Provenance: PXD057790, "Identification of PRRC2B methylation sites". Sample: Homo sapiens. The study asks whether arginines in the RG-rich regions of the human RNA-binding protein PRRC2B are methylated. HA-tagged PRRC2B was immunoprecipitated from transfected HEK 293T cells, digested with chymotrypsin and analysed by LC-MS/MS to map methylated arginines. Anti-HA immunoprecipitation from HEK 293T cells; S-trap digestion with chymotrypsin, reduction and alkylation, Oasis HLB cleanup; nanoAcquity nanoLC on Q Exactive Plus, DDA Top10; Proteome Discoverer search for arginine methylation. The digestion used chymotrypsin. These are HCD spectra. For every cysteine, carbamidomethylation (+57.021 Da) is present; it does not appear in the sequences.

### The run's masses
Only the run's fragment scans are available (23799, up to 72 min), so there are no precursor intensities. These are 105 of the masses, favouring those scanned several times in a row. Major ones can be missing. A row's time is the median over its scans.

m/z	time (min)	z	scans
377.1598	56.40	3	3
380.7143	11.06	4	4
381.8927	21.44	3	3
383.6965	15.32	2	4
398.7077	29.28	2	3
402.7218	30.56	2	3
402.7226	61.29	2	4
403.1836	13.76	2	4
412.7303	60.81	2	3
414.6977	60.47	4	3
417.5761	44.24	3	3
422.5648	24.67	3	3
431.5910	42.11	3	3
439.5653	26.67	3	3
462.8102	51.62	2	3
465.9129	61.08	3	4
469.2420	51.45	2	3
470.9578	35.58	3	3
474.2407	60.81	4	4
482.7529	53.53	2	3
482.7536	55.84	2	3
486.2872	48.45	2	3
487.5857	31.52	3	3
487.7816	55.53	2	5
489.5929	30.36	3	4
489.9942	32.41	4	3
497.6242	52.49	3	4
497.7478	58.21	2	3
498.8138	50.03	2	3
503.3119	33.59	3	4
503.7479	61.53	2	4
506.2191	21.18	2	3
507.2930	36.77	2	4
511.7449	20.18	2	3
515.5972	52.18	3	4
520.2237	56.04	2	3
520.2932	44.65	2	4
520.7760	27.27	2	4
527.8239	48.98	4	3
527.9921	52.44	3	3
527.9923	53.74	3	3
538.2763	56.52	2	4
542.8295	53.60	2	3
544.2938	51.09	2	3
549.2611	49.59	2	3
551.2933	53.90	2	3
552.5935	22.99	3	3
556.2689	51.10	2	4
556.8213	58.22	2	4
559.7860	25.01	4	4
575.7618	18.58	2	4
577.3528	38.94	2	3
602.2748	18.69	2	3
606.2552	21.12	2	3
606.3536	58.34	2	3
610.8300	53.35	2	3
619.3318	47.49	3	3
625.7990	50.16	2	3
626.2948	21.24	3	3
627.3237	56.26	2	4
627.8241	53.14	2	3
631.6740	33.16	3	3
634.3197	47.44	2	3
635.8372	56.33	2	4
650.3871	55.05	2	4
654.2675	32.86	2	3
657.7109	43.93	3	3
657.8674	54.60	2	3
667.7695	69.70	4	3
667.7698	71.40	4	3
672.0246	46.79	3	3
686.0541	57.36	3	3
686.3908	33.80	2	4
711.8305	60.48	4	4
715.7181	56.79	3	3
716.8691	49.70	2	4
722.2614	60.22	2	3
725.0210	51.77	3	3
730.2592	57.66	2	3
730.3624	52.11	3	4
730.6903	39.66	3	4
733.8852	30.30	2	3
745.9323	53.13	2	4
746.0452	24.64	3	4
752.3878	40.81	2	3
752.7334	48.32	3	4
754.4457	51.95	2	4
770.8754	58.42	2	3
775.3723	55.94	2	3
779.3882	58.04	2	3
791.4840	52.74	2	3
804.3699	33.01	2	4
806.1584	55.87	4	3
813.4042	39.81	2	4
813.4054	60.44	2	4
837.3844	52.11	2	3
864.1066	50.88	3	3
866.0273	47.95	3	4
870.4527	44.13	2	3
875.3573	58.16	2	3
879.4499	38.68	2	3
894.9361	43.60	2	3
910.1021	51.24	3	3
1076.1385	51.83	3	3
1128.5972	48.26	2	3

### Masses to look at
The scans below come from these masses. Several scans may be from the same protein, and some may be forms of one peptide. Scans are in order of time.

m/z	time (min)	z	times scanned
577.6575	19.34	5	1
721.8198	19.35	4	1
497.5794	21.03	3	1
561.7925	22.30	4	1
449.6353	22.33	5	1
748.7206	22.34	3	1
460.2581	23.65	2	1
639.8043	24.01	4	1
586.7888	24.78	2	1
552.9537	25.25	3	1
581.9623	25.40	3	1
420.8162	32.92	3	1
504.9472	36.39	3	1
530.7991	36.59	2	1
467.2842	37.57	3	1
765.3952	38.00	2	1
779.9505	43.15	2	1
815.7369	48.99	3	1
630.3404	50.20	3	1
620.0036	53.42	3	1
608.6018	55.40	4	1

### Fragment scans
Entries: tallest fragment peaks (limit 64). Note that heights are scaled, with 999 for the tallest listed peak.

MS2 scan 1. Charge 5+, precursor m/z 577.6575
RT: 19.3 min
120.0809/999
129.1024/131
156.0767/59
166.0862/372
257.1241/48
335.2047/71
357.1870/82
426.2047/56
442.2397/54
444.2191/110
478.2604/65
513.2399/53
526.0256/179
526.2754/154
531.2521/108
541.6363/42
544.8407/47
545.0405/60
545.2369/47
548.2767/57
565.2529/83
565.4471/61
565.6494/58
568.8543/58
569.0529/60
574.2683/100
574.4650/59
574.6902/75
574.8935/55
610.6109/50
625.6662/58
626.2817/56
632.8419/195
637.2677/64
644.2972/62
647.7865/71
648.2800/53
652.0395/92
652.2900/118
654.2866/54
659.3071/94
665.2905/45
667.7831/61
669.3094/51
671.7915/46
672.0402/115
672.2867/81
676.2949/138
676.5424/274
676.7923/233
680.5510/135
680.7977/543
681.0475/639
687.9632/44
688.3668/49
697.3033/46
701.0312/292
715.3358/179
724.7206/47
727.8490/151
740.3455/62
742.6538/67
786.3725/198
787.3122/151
Candidates:
1) RAESSQTCHSEQGDKKMEEKNSGNF	90%
Assigned peaks:
- immonium F, 120.08
- y1, 166.09
- b5-H2O^2, 257.12
- b3, 357.19
- b4-H2O, 426.20
- b4, 444.22
- b5-H2O, 513.24
- b5, 531.25
- b16^3, 610.61
- b11^2, 637.27
- b17^3, 654.29
- b6, 659.31
- b18^3, 697.30
- y19^3, 742.65
- b14^2, 787.31

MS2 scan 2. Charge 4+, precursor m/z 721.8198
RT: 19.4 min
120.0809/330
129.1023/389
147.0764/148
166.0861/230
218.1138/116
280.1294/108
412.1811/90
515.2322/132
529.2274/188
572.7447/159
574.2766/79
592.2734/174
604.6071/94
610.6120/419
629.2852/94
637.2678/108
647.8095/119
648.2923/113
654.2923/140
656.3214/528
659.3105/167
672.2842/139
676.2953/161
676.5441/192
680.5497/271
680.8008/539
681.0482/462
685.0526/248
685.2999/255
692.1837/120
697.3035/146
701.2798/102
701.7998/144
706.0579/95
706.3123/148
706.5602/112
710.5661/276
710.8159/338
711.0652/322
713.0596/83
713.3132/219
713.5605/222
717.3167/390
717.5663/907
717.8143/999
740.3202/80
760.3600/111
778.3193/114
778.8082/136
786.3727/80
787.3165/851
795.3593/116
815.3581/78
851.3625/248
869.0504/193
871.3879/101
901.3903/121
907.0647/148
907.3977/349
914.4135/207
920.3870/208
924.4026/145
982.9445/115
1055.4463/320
The same neutral mass as scan 1, at another charge and at about the same time. The peaks in common include that scan's b6, b11^2, b14^2, b16^3, b17^3, b18^3 and y1.
Candidates:
1) RAESSQTCHSEQGDKKMEEKNSGNF	99%
Assigned peaks:
- immonium F, 120.08
- y1, 166.09
- y2, 280.13
- b9^2, 529.23
- b10^2, 572.74
- y10^2, 592.27
- b16^3, 610.61
- b11^2, 637.27
- y11-NH3^2, 647.81
- b17^3, 654.29
- y11^2, 656.32
- b6, 659.31
- b18^3, 697.30
- prec-H2O^4, 717.32
- prec-NH3^4, 717.57
- prec-NH3^4 13C, 717.81
- b19^3, 740.32
- b7, 760.36
- b14-H2O^2, 778.32
- b14-NH3^2, 778.81
- b14^2, 787.32
- y7, 795.36
- b15^2, 851.36
- b23^3, 869.05
- b24^3, 907.06
- b24^3 13C, 907.40
- y16^2, 914.41
- b8, 920.39
- y8, 924.40
- y17^2, 982.94
- y9, 1055.45

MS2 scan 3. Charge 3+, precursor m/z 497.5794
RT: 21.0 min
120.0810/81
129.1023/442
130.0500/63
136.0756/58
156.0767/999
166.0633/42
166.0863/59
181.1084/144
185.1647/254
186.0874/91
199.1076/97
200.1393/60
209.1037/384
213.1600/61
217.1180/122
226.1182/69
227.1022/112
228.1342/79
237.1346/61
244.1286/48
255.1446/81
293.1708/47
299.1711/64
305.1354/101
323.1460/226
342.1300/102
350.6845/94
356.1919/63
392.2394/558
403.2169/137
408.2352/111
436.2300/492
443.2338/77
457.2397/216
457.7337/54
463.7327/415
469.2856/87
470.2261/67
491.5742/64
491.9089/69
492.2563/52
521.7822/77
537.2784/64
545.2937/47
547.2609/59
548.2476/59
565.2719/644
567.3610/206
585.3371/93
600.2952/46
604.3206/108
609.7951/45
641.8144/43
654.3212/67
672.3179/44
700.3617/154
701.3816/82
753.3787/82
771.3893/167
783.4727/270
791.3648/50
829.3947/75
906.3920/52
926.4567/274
Candidates:
1) HANLEPEDKTTVH	99%
Assigned peaks:
- y1, 156.08
- a2, 181.11
- internal-AN, 186.09
- internal-EP-CO, 199.11
- internal-NL-CO, 200.14
- b2, 209.10
- internal-EP, 227.10
- internal-NL, 228.13
- y2-H2O, 237.13
- internal-DK, 244.13
- y2, 255.14
- y5^2, 293.17
- internal-ANL, 299.17
- b3-H2O, 305.14
- b3, 323.15
- internal-PED, 342.13
- y6^2, 350.68
- y3, 356.19
- a4, 408.24
- b4, 436.23
- y4, 457.24
- y8^2, 463.73
- internal-PEDK, 470.23
- prec-H2O^3, 491.57
- prec-H2O^3 13C, 491.91
- a5, 537.28
- b5-H2O, 547.26
- b5-NH3, 548.25
- b5, 565.27
- y5, 585.34
- b11-H2O^2, 609.80
- y11^2, 641.81
- internal-PEDKTT, 672.32
- y6, 700.36
- b7, 791.36
- b8, 906.39
- y8, 926.46

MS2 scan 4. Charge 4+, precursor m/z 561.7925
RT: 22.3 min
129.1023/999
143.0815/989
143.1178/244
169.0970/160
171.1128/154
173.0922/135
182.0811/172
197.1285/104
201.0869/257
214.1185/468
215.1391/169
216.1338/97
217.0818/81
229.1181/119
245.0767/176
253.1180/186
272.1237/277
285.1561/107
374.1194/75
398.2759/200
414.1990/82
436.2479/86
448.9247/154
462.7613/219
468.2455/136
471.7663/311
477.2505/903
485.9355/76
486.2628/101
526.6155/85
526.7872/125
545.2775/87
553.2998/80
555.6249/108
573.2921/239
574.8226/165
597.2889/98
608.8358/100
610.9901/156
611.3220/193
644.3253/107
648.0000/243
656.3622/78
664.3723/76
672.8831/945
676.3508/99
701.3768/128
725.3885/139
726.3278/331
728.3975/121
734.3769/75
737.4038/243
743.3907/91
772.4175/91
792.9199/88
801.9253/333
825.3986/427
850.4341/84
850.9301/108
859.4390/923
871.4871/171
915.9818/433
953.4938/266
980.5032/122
Candidates:
1) AAAAEIDEEPVSKAKQSRSEK	99%
Assigned peaks:
- y1-H2O, 129.10
- b2, 143.08
- y3-H2O^2, 173.09
- internal-PV, 197.13
- internal-AE, 201.09
- b3, 214.12
- internal-SK, 216.13
- internal-SE, 217.08
- internal-ID, 229.12
- internal-DE, 245.08
- internal-AAE, 272.12
- b4, 285.16
- internal-DEE, 374.12
- b5, 414.20
- y12^3, 448.92
- y15^3, 573.29
- y10^2, 574.82
- y16^3, 610.99
- y16^3 13C, 611.32
- y12-NH3^2, 664.37
- y12^2, 672.88
- y13-H2O^2, 728.40
- y6, 734.38
- y13^2, 737.40
- y14-H2O^2, 792.92
- y14^2, 801.93
- y15-H2O^2, 850.43
- y15-NH3^2, 850.93
- y15^2, 859.44
- y16^2, 915.98
- y17^2, 980.50

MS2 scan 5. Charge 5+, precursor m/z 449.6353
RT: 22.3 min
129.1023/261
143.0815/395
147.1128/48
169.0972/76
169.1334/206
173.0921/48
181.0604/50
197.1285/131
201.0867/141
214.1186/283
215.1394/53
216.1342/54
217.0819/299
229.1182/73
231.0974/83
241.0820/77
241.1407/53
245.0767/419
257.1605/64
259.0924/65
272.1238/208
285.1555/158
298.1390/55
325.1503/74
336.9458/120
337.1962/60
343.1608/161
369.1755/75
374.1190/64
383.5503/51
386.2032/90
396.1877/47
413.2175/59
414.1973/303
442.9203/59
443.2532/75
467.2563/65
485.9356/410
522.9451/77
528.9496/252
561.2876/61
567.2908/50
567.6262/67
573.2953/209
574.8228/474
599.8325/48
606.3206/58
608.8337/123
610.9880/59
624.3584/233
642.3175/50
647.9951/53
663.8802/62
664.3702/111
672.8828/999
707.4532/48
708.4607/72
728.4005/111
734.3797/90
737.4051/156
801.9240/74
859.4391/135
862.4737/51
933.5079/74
The same neutral mass as scan 4, at another charge and at about the same time. Recurring here: that scan's y6, y10^2, y12^2, y13^2, y14^2, y15^2, y15^3 and y16^3.
Candidates:
1) AAAAEIDEEPVSKAKQSRSEK	99%
Assigned peaks:
- y1-H2O, 129.10
- b2, 143.08
- y1, 147.11
- internal-PV-CO, 169.13
- y3-H2O^2, 173.09
- internal-PV, 197.13
- internal-AE, 201.09
- b3, 214.12
- internal-SK, 216.13
- internal-SE, 217.08
- internal-ID, 229.12
- internal-EE-CO, 231.10
- internal-EE-H2O, 241.08
- internal-DE, 245.08
- a4, 257.16
- internal-EE, 259.09
- internal-AAE, 272.12
- b4, 285.16
- internal-AAAE, 343.16
- internal-DEE, 374.12
- y10^3, 383.55
- a5, 386.20
- b5-H2O, 396.19
- b5, 414.20
- y8^2, 467.26
- y15^3, 573.30
- y10^2, 574.82
- y5, 606.32
- y16^3, 610.99
- y11^2, 624.36
- y12-H2O^2, 663.88
- y12-NH3^2, 664.37
- y12^2, 672.88
- y13-H2O^2, 728.40
- y6, 734.38
- y13^2, 737.41
- y14^2, 801.92
- y15^2, 859.44
- y7, 862.47
- y8, 933.51

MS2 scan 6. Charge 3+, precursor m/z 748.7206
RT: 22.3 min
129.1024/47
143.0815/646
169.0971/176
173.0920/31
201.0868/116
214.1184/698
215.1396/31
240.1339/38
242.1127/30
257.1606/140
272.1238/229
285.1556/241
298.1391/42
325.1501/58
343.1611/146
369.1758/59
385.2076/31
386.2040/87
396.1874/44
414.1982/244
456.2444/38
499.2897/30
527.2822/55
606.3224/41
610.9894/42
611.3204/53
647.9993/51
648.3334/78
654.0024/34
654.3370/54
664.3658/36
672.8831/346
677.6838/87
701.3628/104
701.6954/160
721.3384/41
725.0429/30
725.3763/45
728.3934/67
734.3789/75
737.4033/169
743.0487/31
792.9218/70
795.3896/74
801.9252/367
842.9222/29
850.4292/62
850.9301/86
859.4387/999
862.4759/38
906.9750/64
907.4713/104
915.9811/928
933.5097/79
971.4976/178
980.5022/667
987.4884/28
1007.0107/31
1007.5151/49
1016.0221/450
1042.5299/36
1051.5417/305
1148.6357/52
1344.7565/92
The same neutral mass as scan 5, in a different charge state and at about the same time. Recurring here: scan 5's y5, y6, y7, y8, y12^2, y13^2, y14^2 and y15^2.
Candidates:
1) AAAAEIDEEPVSKAKQSRSEK	99%
Assigned peaks:
- y1-H2O, 129.10
- b2, 143.08
- y3-H2O^2, 173.09
- internal-AE, 201.09
- b3, 214.12
- a4, 257.16
- internal-AAE, 272.12
- b4, 285.16
- internal-AAAE, 343.16
- internal-AAEI, 385.21
- a5, 386.20
- b5-H2O, 396.19
- b5, 414.20
- a6, 499.29
- b6, 527.28
- y5, 606.32
- y12-NH3^2, 664.37
- y12^2, 672.88
- y18^3, 677.68
- y19^3, 701.36
- y19^3 13C, 701.70
- y20^3, 725.04
- y20^3 13C, 725.38
- y13-H2O^2, 728.39
- y6, 734.38
- y13^2, 737.40
- prec-NH3^3, 743.05
- y14-H2O^2, 792.92
- y14^2, 801.93
- y15-H2O^2, 850.43
- y15-NH3^2, 850.93
- y15^2, 859.44
- y7, 862.48
- y16-H2O^2, 906.98
- y16-NH3^2, 907.47
- y16^2, 915.98
- y8, 933.51
- y17-H2O^2, 971.50
- y17^2, 980.50
- y18-H2O^2, 1007.01
- y18-NH3^2, 1007.52
- y18^2, 1016.02
- y19-H2O^2, 1042.53
- y19^2, 1051.54
- y10, 1148.64
- y12, 1344.76

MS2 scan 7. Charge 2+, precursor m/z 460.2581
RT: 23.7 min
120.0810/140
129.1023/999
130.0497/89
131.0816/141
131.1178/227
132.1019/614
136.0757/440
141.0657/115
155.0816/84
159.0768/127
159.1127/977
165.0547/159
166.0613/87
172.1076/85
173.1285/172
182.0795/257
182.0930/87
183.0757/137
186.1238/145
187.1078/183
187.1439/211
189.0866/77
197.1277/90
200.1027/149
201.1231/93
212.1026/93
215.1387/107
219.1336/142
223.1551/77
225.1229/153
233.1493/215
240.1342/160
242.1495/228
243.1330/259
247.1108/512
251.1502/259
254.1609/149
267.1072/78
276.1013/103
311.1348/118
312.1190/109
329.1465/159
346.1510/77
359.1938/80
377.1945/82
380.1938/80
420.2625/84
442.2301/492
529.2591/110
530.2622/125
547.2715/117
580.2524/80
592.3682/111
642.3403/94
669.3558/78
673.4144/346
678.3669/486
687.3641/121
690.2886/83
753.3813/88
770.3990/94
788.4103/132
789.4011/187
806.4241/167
Candidates:
1) LQKETSTL	99%
Assigned peaks:
- y1, 132.10
- y2-H2O, 215.14
- b2-NH3, 225.12
- y2, 233.15
- b2, 242.15
- internal-KET, 359.19
- b6-H2O, 669.36
- y6, 678.37
- b6, 687.36
- b7-H2O, 770.40
- b7, 788.41
- y7-NH3, 789.40
- y7, 806.42

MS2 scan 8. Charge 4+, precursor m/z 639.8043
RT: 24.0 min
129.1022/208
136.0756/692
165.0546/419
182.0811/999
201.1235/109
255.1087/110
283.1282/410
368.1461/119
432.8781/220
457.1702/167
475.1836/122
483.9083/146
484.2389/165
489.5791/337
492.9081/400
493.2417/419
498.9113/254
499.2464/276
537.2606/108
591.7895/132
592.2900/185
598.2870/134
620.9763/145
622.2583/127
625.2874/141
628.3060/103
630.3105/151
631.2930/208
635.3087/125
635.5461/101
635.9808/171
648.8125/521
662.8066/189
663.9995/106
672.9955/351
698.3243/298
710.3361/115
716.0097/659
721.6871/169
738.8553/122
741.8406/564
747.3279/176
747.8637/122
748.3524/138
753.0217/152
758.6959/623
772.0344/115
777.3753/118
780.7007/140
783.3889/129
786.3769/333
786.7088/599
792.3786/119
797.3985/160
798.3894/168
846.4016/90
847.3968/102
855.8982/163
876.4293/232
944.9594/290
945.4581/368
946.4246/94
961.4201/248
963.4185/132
Candidates:
1) SSRNFPAERHNPTVTGHQEQTY	99%
Assigned peaks:
- immonium Y, 136.08
- y1, 182.08
- internal-TV, 201.12
- y2, 283.13
- b11^3, 432.88
- b13^3, 498.91
- b13^3 13C, 499.25
- b10^2, 591.79
- b10^2 13C, 592.29
- b17^3, 630.31
- prec-NH3^4, 635.55
- b11^2, 648.81
- b18^3, 673.00
- b19^3, 716.01
- b13-H2O^2, 738.86
- b13^2, 747.86
- b20^3, 758.70
- b21^3, 792.38
- b14^2, 797.40
- b16^2, 876.43
- b17^2, 944.96
- b17^2 13C, 945.46
- y8, 963.42

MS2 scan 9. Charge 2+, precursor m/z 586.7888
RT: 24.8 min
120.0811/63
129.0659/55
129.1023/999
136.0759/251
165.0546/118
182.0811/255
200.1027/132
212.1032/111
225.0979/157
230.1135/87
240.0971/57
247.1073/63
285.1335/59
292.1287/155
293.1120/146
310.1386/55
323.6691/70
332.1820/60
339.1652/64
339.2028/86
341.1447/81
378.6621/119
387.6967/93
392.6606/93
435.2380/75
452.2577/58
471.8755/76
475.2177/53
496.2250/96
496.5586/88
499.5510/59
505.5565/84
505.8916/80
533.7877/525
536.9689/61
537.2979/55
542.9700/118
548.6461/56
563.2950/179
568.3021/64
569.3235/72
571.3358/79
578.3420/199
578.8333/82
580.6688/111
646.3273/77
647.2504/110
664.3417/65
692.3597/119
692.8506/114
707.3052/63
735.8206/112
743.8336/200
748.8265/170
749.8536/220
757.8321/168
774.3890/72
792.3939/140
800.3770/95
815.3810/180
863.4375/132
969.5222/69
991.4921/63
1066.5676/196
Candidates:
1) SHPIQTQAQY	99%
Assigned peaks:
- immonium Y, 136.08
- y1, 182.08
- b2, 225.10
- y2-H2O, 292.13
- y2-NH3, 293.11
- y2, 310.14
- b6-H2O^2, 323.67
- internal-PIQ, 339.20
- b7-H2O^2, 387.70
- b4, 435.24
- b5, 563.30
- b6-H2O, 646.33
- b6, 664.34
- b7-H2O, 774.39
- b7, 792.39
- b8, 863.44
- b9, 991.49

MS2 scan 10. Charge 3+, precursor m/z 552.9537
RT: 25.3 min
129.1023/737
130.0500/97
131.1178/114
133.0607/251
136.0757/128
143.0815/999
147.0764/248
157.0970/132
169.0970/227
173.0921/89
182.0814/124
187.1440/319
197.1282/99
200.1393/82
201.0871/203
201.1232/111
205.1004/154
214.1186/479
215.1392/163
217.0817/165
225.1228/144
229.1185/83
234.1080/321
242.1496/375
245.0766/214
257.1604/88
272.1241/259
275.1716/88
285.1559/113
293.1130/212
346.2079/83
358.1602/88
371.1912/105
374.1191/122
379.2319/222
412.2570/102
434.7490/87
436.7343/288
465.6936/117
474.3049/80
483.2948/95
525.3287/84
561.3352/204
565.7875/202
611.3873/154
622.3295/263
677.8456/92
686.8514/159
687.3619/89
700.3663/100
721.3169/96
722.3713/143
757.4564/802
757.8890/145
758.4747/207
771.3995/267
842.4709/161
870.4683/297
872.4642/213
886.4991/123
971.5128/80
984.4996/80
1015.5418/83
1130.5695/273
Compared with scan 6, this peptide measures about 587.30 Da lighter. Shared peaks include that scan's b2, b3 and b4. Moved by the same mass: that scan's y6 to 147.08 (y1 here), y7 to 275.17 (y2 here), y8 to 346.21 (y3 here), y10 to 561.34 (y5 here), y12 to 757.46 (y7 here).
Candidates:
1) AAAAEIDEEPVSKAKQ	99%
Assigned peaks:
- y1-NH3, 130.05
- b2, 143.08
- y1, 147.08
- b3, 214.12
- y2-H2O, 257.16
- internal-AAE, 272.12
- y2, 275.17
- b4, 285.16
- y3, 346.21
- internal-EID, 358.16
- internal-DEE, 374.12
- y7^2, 379.23
- internal-PVSK, 412.26
- y8-H2O^2, 434.75
- y4, 474.30
- internal-PVSKA, 483.29
- y5, 561.34
- y10^2, 565.79
- internal-PVSKAK, 611.39
- y11^2, 622.33
- y12-H2O^2, 677.85
- y12^2, 686.85
- y13^2, 722.37
- y7, 757.46
- y14^2, 757.89
- y8, 886.50
- y9, 1015.54
- y10, 1130.57

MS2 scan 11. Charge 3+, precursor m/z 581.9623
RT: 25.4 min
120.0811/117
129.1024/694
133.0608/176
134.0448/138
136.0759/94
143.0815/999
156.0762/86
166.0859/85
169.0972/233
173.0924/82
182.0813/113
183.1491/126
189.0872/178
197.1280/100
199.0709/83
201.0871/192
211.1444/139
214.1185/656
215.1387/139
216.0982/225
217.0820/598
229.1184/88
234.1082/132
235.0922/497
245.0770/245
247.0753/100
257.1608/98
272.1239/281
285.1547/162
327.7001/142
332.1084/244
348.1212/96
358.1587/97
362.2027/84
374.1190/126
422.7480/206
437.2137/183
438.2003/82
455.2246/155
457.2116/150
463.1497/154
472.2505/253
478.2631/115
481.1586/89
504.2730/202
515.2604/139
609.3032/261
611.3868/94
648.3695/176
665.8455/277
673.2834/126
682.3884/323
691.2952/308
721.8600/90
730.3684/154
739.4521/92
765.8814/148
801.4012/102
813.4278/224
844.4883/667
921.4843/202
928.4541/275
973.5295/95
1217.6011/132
Relative to scan 10, the neutral mass is about 87.03 Da heavier. The peaks in common include scan 10's b2, b3 and b4. Moved by the same mass, divided by the ion's charge: that scan's y1 to 234.11 (y2 here), y2 to 362.20 (y3 here), y5 to 648.37 (y6 here), y7 to 844.49 (y8 here), y7^2 to 422.75 (y8^2 here).
Candidates:
1) AAAAEIDEEPVSKAKQS	99%
Assigned peaks:
- b2, 143.08
- y3-NH3^2, 173.09
- internal-PV, 197.13
- internal-AE, 201.09
- b3, 214.12
- y2-H2O, 216.10
- y2-NH3, 217.08
- internal-ID, 229.12
- y2, 234.11
- internal-DE, 245.08
- a4, 257.16
- internal-AAE, 272.12
- b4, 285.15
- internal-EID, 358.16
- y3, 362.20
- internal-DEE, 374.12
- y8^2, 422.75
- y9-H2O^2, 478.26
- y11^2, 609.30
- internal-PVSKAK, 611.39
- y6, 648.37
- y12^2, 665.85
- y13-NH3^2, 721.86
- y13^2, 730.37
- y14^2, 765.88
- y15^2, 801.40
- y8, 844.49
- y9, 973.53
- y11, 1217.60

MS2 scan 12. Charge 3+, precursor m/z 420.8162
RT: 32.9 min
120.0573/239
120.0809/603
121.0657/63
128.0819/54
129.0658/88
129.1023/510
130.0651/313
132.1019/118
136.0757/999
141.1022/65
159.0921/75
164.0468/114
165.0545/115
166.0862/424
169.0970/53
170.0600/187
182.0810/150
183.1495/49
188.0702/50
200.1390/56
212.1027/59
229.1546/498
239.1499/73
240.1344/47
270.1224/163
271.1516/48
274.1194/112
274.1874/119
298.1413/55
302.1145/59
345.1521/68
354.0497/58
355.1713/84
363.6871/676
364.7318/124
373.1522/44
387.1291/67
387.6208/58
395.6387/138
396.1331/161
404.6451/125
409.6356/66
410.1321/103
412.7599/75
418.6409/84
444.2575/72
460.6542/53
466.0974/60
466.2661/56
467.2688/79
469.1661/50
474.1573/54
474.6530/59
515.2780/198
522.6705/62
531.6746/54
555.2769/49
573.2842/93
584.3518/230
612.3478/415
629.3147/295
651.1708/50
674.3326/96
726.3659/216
Candidates: unidentified

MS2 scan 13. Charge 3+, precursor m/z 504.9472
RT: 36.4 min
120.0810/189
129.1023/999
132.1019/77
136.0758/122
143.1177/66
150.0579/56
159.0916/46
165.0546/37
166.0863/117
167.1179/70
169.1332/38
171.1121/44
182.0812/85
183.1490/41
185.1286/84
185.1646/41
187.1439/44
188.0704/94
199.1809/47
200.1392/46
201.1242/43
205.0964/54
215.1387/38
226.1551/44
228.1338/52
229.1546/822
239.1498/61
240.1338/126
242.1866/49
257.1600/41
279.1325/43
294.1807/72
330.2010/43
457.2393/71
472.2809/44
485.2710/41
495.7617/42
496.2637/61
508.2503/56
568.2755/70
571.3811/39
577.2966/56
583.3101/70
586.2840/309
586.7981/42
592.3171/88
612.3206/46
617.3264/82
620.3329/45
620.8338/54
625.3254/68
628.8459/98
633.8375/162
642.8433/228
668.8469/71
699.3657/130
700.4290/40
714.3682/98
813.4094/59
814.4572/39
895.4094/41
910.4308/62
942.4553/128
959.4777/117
Candidates:
1) KQAEELNEKLTPL	99%
Assigned peaks:
- b2-H2O^2, 120.08
- y1, 132.10
- internal-LT-CO, 187.14
- internal-LN-CO, 200.14
- internal-LT, 215.14
- internal-LN, 228.13
- y2, 229.15
- b2-H2O, 239.15
- b2-NH3, 240.13
- internal-KL, 242.19
- b2, 257.16
- y3, 330.20
- b4, 457.24
- internal-LNEK, 485.27
- b5-H2O, 568.28
- y5, 571.38
- b10-H2O^2, 583.31
- b5, 586.28
- b10^2, 592.32
- y11-NH3^2, 620.33
- y11-NH3^2 13C, 620.83
- y11^2, 628.85
- b11-H2O^2, 633.84
- b11^2, 642.84
- b6, 699.37
- y6, 700.43
- b7, 813.41
- y7, 814.46
- b8, 942.46

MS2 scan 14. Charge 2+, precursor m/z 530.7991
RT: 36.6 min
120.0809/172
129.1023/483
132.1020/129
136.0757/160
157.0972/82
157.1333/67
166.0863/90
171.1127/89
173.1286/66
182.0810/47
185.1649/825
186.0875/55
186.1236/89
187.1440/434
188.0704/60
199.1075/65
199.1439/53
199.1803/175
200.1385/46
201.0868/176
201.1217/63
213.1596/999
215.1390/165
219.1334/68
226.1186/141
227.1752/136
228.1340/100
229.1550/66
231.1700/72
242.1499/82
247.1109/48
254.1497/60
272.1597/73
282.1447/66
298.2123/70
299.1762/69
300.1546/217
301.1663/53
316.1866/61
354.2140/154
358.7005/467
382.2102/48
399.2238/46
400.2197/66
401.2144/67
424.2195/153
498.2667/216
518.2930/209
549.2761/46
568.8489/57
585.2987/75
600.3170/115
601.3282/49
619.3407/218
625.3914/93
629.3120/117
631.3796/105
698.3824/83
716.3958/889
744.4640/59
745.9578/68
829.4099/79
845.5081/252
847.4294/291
Candidates:
1) LVMPTGGGKSL selected as M+1	99%
Assigned peaks:
- y1, 132.10
- internal-PT-CO, 171.11
- a2, 185.16
- internal-GK, 186.12
- internal-PT, 199.11
- y2-H2O, 201.12
- b2, 213.16
- y2, 219.13
- y7-H2O^2, 301.17
- y8^2, 358.70
- y9^2, 424.22
- internal-PTGGGK, 498.27
- y6, 518.29
- y7-H2O, 601.33
- y7, 619.34
- y8-H2O, 698.38
- y8, 716.40
- y9, 847.43

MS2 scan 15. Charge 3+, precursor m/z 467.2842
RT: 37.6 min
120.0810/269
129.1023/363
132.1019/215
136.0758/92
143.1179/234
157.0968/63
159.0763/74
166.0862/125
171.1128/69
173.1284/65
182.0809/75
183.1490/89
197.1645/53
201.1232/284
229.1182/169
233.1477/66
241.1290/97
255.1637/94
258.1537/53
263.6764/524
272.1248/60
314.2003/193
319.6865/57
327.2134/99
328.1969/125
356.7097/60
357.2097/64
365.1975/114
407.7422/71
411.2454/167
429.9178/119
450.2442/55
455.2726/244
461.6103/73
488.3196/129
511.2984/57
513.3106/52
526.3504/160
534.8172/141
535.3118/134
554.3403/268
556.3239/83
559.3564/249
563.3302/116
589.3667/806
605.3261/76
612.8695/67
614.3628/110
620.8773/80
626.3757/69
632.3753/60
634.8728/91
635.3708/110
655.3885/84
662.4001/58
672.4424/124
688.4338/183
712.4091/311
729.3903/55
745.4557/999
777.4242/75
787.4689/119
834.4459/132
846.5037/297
Candidates:
1) GLRQVTGVTRVTI	99%
Assigned peaks:
- internal-GV-CO, 129.10
- y1, 132.10
- a2, 143.12
- internal-GV, 157.10
- internal-TG, 159.08
- b2, 171.11
- internal-VT-CO, 173.13
- internal-VT, 201.12
- y2, 233.15
- internal-TR, 258.15
- b6-NH3^2, 319.69
- b3, 327.21
- b6^2, 328.20
- b7^2, 356.71
- b4, 455.27
- prec-NH3^3, 461.61
- y4, 488.32
- b10^2, 534.82
- b5, 554.34
- y5, 589.37
- b12^2, 634.87
- b12^2 13C, 635.37
- b6, 655.39
- y6, 688.43
- b7, 712.41
- y7, 745.46
- y8, 846.50

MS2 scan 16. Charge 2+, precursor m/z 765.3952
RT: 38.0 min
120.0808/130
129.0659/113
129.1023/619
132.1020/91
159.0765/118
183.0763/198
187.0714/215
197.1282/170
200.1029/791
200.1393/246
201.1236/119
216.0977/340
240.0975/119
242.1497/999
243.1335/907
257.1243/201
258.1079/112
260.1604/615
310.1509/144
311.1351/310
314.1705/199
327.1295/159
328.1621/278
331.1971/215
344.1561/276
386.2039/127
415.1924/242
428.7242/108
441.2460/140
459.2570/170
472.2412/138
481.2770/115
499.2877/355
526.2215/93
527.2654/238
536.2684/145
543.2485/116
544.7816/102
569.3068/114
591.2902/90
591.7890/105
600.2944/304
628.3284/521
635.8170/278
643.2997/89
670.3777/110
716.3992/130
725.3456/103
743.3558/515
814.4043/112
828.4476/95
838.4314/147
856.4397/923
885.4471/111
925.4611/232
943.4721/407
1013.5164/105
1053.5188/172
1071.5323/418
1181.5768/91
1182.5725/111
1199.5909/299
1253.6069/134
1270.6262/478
Candidates:
1) GEAKIEDLSQQAQL	99%
Assigned peaks:
- y1, 132.10
- a2, 159.08
- b2, 187.07
- internal-QA, 200.10
- internal-AK, 200.14
- internal-LS, 201.12
- internal-SQ, 216.10
- b3-H2O, 240.10
- y2-H2O, 242.15
- y2-NH3, 243.13
- internal-QQ, 257.12
- b3, 258.11
- y2, 260.16
- y3-NH3, 314.17
- internal-QQA, 328.16
- y3, 331.20
- internal-SQQ, 344.16
- b4, 386.20
- internal-SQQA, 415.19
- b8^2, 428.72
- y4-H2O, 441.25
- y4, 459.26
- b9^2, 472.24
- b5-H2O, 481.28
- b5, 499.29
- b10-H2O^2, 527.27
- b10^2, 536.27
- b11-H2O^2, 591.29
- b11-NH3^2, 591.79
- b11^2, 600.29
- b6, 628.33
- b12^2, 635.82
- b7-H2O, 725.35
- b7, 743.36
- a8, 828.45
- b8-H2O, 838.43
- b8, 856.44
- b9-H2O, 925.46
- b9, 943.47
- b10-H2O, 1053.52
- b10, 1071.53
- b11-H2O, 1181.58
- b11-NH3, 1182.57
- b11, 1199.59
- b12-NH3, 1253.61
- b12, 1270.63

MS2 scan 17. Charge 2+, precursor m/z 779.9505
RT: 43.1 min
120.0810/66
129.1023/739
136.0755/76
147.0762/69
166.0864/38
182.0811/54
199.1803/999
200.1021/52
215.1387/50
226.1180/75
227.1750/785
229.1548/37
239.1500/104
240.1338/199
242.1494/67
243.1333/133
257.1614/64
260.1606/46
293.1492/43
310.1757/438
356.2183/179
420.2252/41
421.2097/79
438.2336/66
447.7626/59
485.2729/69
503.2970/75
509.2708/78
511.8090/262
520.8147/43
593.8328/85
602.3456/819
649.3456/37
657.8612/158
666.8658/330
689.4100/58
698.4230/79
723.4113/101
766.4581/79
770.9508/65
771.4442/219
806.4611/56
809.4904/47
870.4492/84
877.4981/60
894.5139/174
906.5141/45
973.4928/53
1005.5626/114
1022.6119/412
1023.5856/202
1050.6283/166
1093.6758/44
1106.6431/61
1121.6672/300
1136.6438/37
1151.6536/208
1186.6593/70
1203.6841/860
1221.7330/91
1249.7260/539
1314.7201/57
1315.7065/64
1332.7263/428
Candidates:
1) IIEPSLRQLAQKY	99%
Assigned peaks:
- immonium Y, 136.08
- y1, 182.08
- a2, 199.18
- internal-AQ, 200.10
- internal-IE-CO, 215.14
- b2, 227.18
- internal-QL, 242.15
- internal-IE, 243.13
- internal-QK, 257.16
- y2-NH3, 293.15
- y2, 310.18
- b3, 356.22
- y3-H2O, 420.23
- y3-NH3, 421.21
- y3, 438.23
- y4, 509.27
- y10-NH3^2, 593.83
- y10^2, 602.35
- y11-H2O^2, 657.86
- y11^2, 666.87
- b12^2, 689.41
- y12^2, 723.41
- prec-H2O^2, 770.95
- prec-NH3^2, 771.44
- b7, 809.49
- y7, 906.51
- b9, 1050.63
- a10, 1093.68
- b10, 1121.67
- y10-NH3, 1186.66
- y10, 1203.68
- a11, 1221.73
- b11, 1249.73
- y11-H2O, 1314.72
- y11-NH3, 1315.71
- y11, 1332.73

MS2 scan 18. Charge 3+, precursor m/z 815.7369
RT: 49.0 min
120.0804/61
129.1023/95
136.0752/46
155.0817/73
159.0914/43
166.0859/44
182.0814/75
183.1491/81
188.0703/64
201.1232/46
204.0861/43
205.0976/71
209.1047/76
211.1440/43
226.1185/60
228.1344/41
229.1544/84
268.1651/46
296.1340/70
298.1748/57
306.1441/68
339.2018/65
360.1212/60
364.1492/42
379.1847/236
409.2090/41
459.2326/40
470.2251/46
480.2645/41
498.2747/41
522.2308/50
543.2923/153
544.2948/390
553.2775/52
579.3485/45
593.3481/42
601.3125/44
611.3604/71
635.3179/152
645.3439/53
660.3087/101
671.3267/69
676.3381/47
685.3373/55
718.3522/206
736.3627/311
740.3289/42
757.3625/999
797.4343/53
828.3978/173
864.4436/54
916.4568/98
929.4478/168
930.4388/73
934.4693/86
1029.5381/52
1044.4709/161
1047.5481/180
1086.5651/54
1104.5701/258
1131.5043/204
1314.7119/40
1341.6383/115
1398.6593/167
Candidates:
1) HASPELTPTLGPLSDTAPPRDSW	99%
Assigned peaks:
- internal-GP, 155.08
- immonium W, 159.09
- internal-PL-CO, 183.15
- internal-LS, 201.12
- y1, 205.10
- b2, 209.10
- internal-PL, 211.14
- internal-LGP, 268.17
- b3, 296.13
- internal-PLS, 298.17
- y6^2, 379.18
- b5, 522.23
- internal-PTLGPL, 579.35
- b12^2, 601.31
- b6, 635.32
- y5, 660.31
- y12^2, 671.33
- b7-H2O, 718.35
- b7, 736.36
- y6-NH3, 740.33
- y6, 757.36
- y7, 828.40
- b9-H2O, 916.46
- y8, 929.45
- b9, 934.47
- b10-H2O, 1029.54
- y9, 1044.47
- b10, 1047.55
- b11-H2O, 1086.57
- b11, 1104.57
- y10, 1131.50
- b13, 1314.71
- y12, 1341.64
- y13, 1398.66

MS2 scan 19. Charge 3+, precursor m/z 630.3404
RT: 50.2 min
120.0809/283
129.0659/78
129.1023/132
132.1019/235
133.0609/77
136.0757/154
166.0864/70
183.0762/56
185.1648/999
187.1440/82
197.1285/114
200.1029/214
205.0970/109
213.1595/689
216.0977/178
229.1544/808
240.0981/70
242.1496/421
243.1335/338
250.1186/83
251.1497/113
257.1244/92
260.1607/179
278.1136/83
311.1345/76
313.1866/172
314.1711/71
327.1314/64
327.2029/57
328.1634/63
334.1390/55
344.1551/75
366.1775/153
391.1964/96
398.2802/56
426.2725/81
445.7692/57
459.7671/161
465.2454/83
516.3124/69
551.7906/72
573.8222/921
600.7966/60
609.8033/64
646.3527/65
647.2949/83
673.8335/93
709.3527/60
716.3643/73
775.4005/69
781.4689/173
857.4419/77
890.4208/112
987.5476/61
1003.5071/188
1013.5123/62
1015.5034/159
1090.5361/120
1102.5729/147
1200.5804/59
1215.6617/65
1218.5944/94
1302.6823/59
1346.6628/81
Compared with scan 16, the neutral mass is about 359.22 Da heavier. The peaks in common include that scan's y1 and y2. Shifted by that mass: scan 16's b6 to 987.55 (b9 here), b7 to 1102.57 (b10 here), b8 to 1215.66 (b11 here), b9 to 1302.68 (b12 here).
Candidates:
1) IVFGEAKIEDLSQQAQL	90%
Assigned peaks:
- immonium F, 120.08
- y1, 132.10
- a2, 185.16
- b2, 213.16
- y2-H2O, 242.15
- y2-NH3, 243.13
- y2, 260.16
- y3-H2O, 313.19
- y3-NH3, 314.17
- internal-QQA, 328.16
- internal-FGE, 334.14
- internal-SQQ, 344.16
- b10^2, 551.79
- b9, 987.55
- b10, 1102.57
- b11, 1215.66
- b12, 1302.68

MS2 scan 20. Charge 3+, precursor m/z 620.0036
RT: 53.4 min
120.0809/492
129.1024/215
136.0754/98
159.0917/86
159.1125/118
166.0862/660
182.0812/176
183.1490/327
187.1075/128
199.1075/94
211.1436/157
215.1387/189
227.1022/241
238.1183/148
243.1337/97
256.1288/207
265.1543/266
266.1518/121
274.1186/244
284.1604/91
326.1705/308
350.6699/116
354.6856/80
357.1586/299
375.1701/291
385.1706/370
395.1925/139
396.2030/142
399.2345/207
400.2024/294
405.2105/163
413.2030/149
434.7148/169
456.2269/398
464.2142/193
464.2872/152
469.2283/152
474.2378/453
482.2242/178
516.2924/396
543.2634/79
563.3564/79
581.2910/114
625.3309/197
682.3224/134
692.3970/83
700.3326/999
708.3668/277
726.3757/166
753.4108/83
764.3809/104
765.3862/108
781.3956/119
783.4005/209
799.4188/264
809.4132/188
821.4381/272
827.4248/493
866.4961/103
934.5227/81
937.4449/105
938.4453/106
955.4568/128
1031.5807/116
Candidates:
1) REIPETTPIEEVKGLF	99%
Assigned peaks:
- immonium F, 120.08
- y1, 166.09
- b6-H2O^2, 354.69
- b3, 399.23
- b7-H2O^2, 405.21
- y4, 464.29
- internal-EIPE, 469.23
- y9^2, 516.29
- y5, 563.36
- b5, 625.33
- y6, 692.40
- b6-H2O, 708.37
- b6, 726.38
- b7-H2O, 809.41
- y7, 821.44
- b7, 827.42
- y8, 934.52
- y9, 1031.58

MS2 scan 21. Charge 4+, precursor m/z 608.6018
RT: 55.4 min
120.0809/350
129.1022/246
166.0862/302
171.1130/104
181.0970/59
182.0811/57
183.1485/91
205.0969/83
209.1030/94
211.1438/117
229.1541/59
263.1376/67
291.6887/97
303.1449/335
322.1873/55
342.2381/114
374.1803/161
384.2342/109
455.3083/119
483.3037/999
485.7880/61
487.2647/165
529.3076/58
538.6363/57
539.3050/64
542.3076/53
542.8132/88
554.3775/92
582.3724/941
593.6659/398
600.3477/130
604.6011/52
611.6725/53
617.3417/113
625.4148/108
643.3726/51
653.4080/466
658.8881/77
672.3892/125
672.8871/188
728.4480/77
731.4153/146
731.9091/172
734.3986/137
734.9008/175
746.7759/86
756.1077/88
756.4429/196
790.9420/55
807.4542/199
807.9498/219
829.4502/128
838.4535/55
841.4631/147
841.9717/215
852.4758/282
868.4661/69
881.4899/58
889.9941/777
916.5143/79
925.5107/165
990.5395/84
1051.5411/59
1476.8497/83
Candidates:
1) RVAGVVAPTLPREDLEKIIAHF	99%
Assigned peaks:
- b2-NH3^2, 120.08
- y1, 166.09
- internal-VA, 171.11
- internal-LP-CO, 183.15
- internal-AH, 209.10
- internal-LP, 211.14
- b6^2, 291.69
- y2, 303.14
- internal-IAH, 322.19
- y3, 374.18
- b4, 384.23
- a5, 455.31
- b5, 483.30
- y8^2, 485.79
- y4, 487.26
- a6, 554.38
- b6, 582.37
- y15^3, 593.67
- y5, 600.35
- y16^3, 617.34
- a7, 625.41
- b7, 653.41
- y6, 728.45
- b14^2, 731.42
- y12^2, 734.40
- y12^2 13C, 734.90
- b21^3, 756.11
- b21^3 13C, 756.44
- y13^2, 790.94
- y14^2, 841.46
- y14^2 13C, 841.97
- b16^2, 852.48
- y15-NH3^2, 881.49
- y15^2, 889.99
- b17^2, 916.51
- y16^2, 925.51

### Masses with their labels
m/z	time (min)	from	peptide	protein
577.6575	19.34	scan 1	RAESSQTCHSEQGDKKMEEKNSGNF	RECQL
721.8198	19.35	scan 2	RAESSQTCHSEQGDKKMEEKNSGNF	RECQL
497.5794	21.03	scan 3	HANLEPEDKTTVH	RECQL
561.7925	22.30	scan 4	AAAAEIDEEPVSKAKQSRSEK	NACA
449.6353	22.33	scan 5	AAAAEIDEEPVSKAKQSRSEK	NACA
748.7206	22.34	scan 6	AAAAEIDEEPVSKAKQSRSEK	NACA
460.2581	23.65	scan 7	LQKETSTL	LARP4
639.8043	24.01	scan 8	SSRNFPAERHNPTVTGHQEQTY	LARP4
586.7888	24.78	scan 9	SHPIQTQAQY	LARP4
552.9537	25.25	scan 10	AAAAEIDEEPVSKAKQ	NACA
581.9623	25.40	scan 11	AAAAEIDEEPVSKAKQS	NACA
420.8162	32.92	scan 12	unknown	-
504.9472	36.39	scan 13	KQAEELNEKLTPL	RECQL
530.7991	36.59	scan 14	LVMPTGGGKSL selected as M+1	RECQL
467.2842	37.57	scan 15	GLRQVTGVTRVTI	NACA
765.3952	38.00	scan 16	GEAKIEDLSQQAQL	NACA
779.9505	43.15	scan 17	IIEPSLRQLAQKY	UBA52
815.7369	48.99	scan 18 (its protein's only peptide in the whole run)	HASPELTPTLGPLSDTAPPRDSW	NUFIP1 (rests on one peptide)
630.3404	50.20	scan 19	IVFGEAKIEDLSQQAQL	NACA
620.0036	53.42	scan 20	REIPETTPIEEVKGLF	LARP4
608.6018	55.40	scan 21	RVAGVVAPTLPREDLEKIIAHF	RECQL

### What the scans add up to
- Scans 1, 2, 3, 13, 14 and 21: 5 peptides of ATP-dependent DNA helicase Q1 (RECQL, P46063). These scans cover residues 111-121, 345-357, 501-513, 528-549 and 599-623 of its 649 residues.
- Scans 4, 5, 6, 10, 11, 15, 16 and 19: 6 peptides of Nascent polypeptide-associated complex subunit alpha (NACA, Q13765). These scans cover residues 54-74, 84-96 and 121-137 of its 215 residues.
- Scans 7, 8, 9 and 20: 4 peptides of La-related protein 4 (LARP4, Q71RC2). These scans cover residues 204-219, 292-301 and 404-433 of its 724 residues.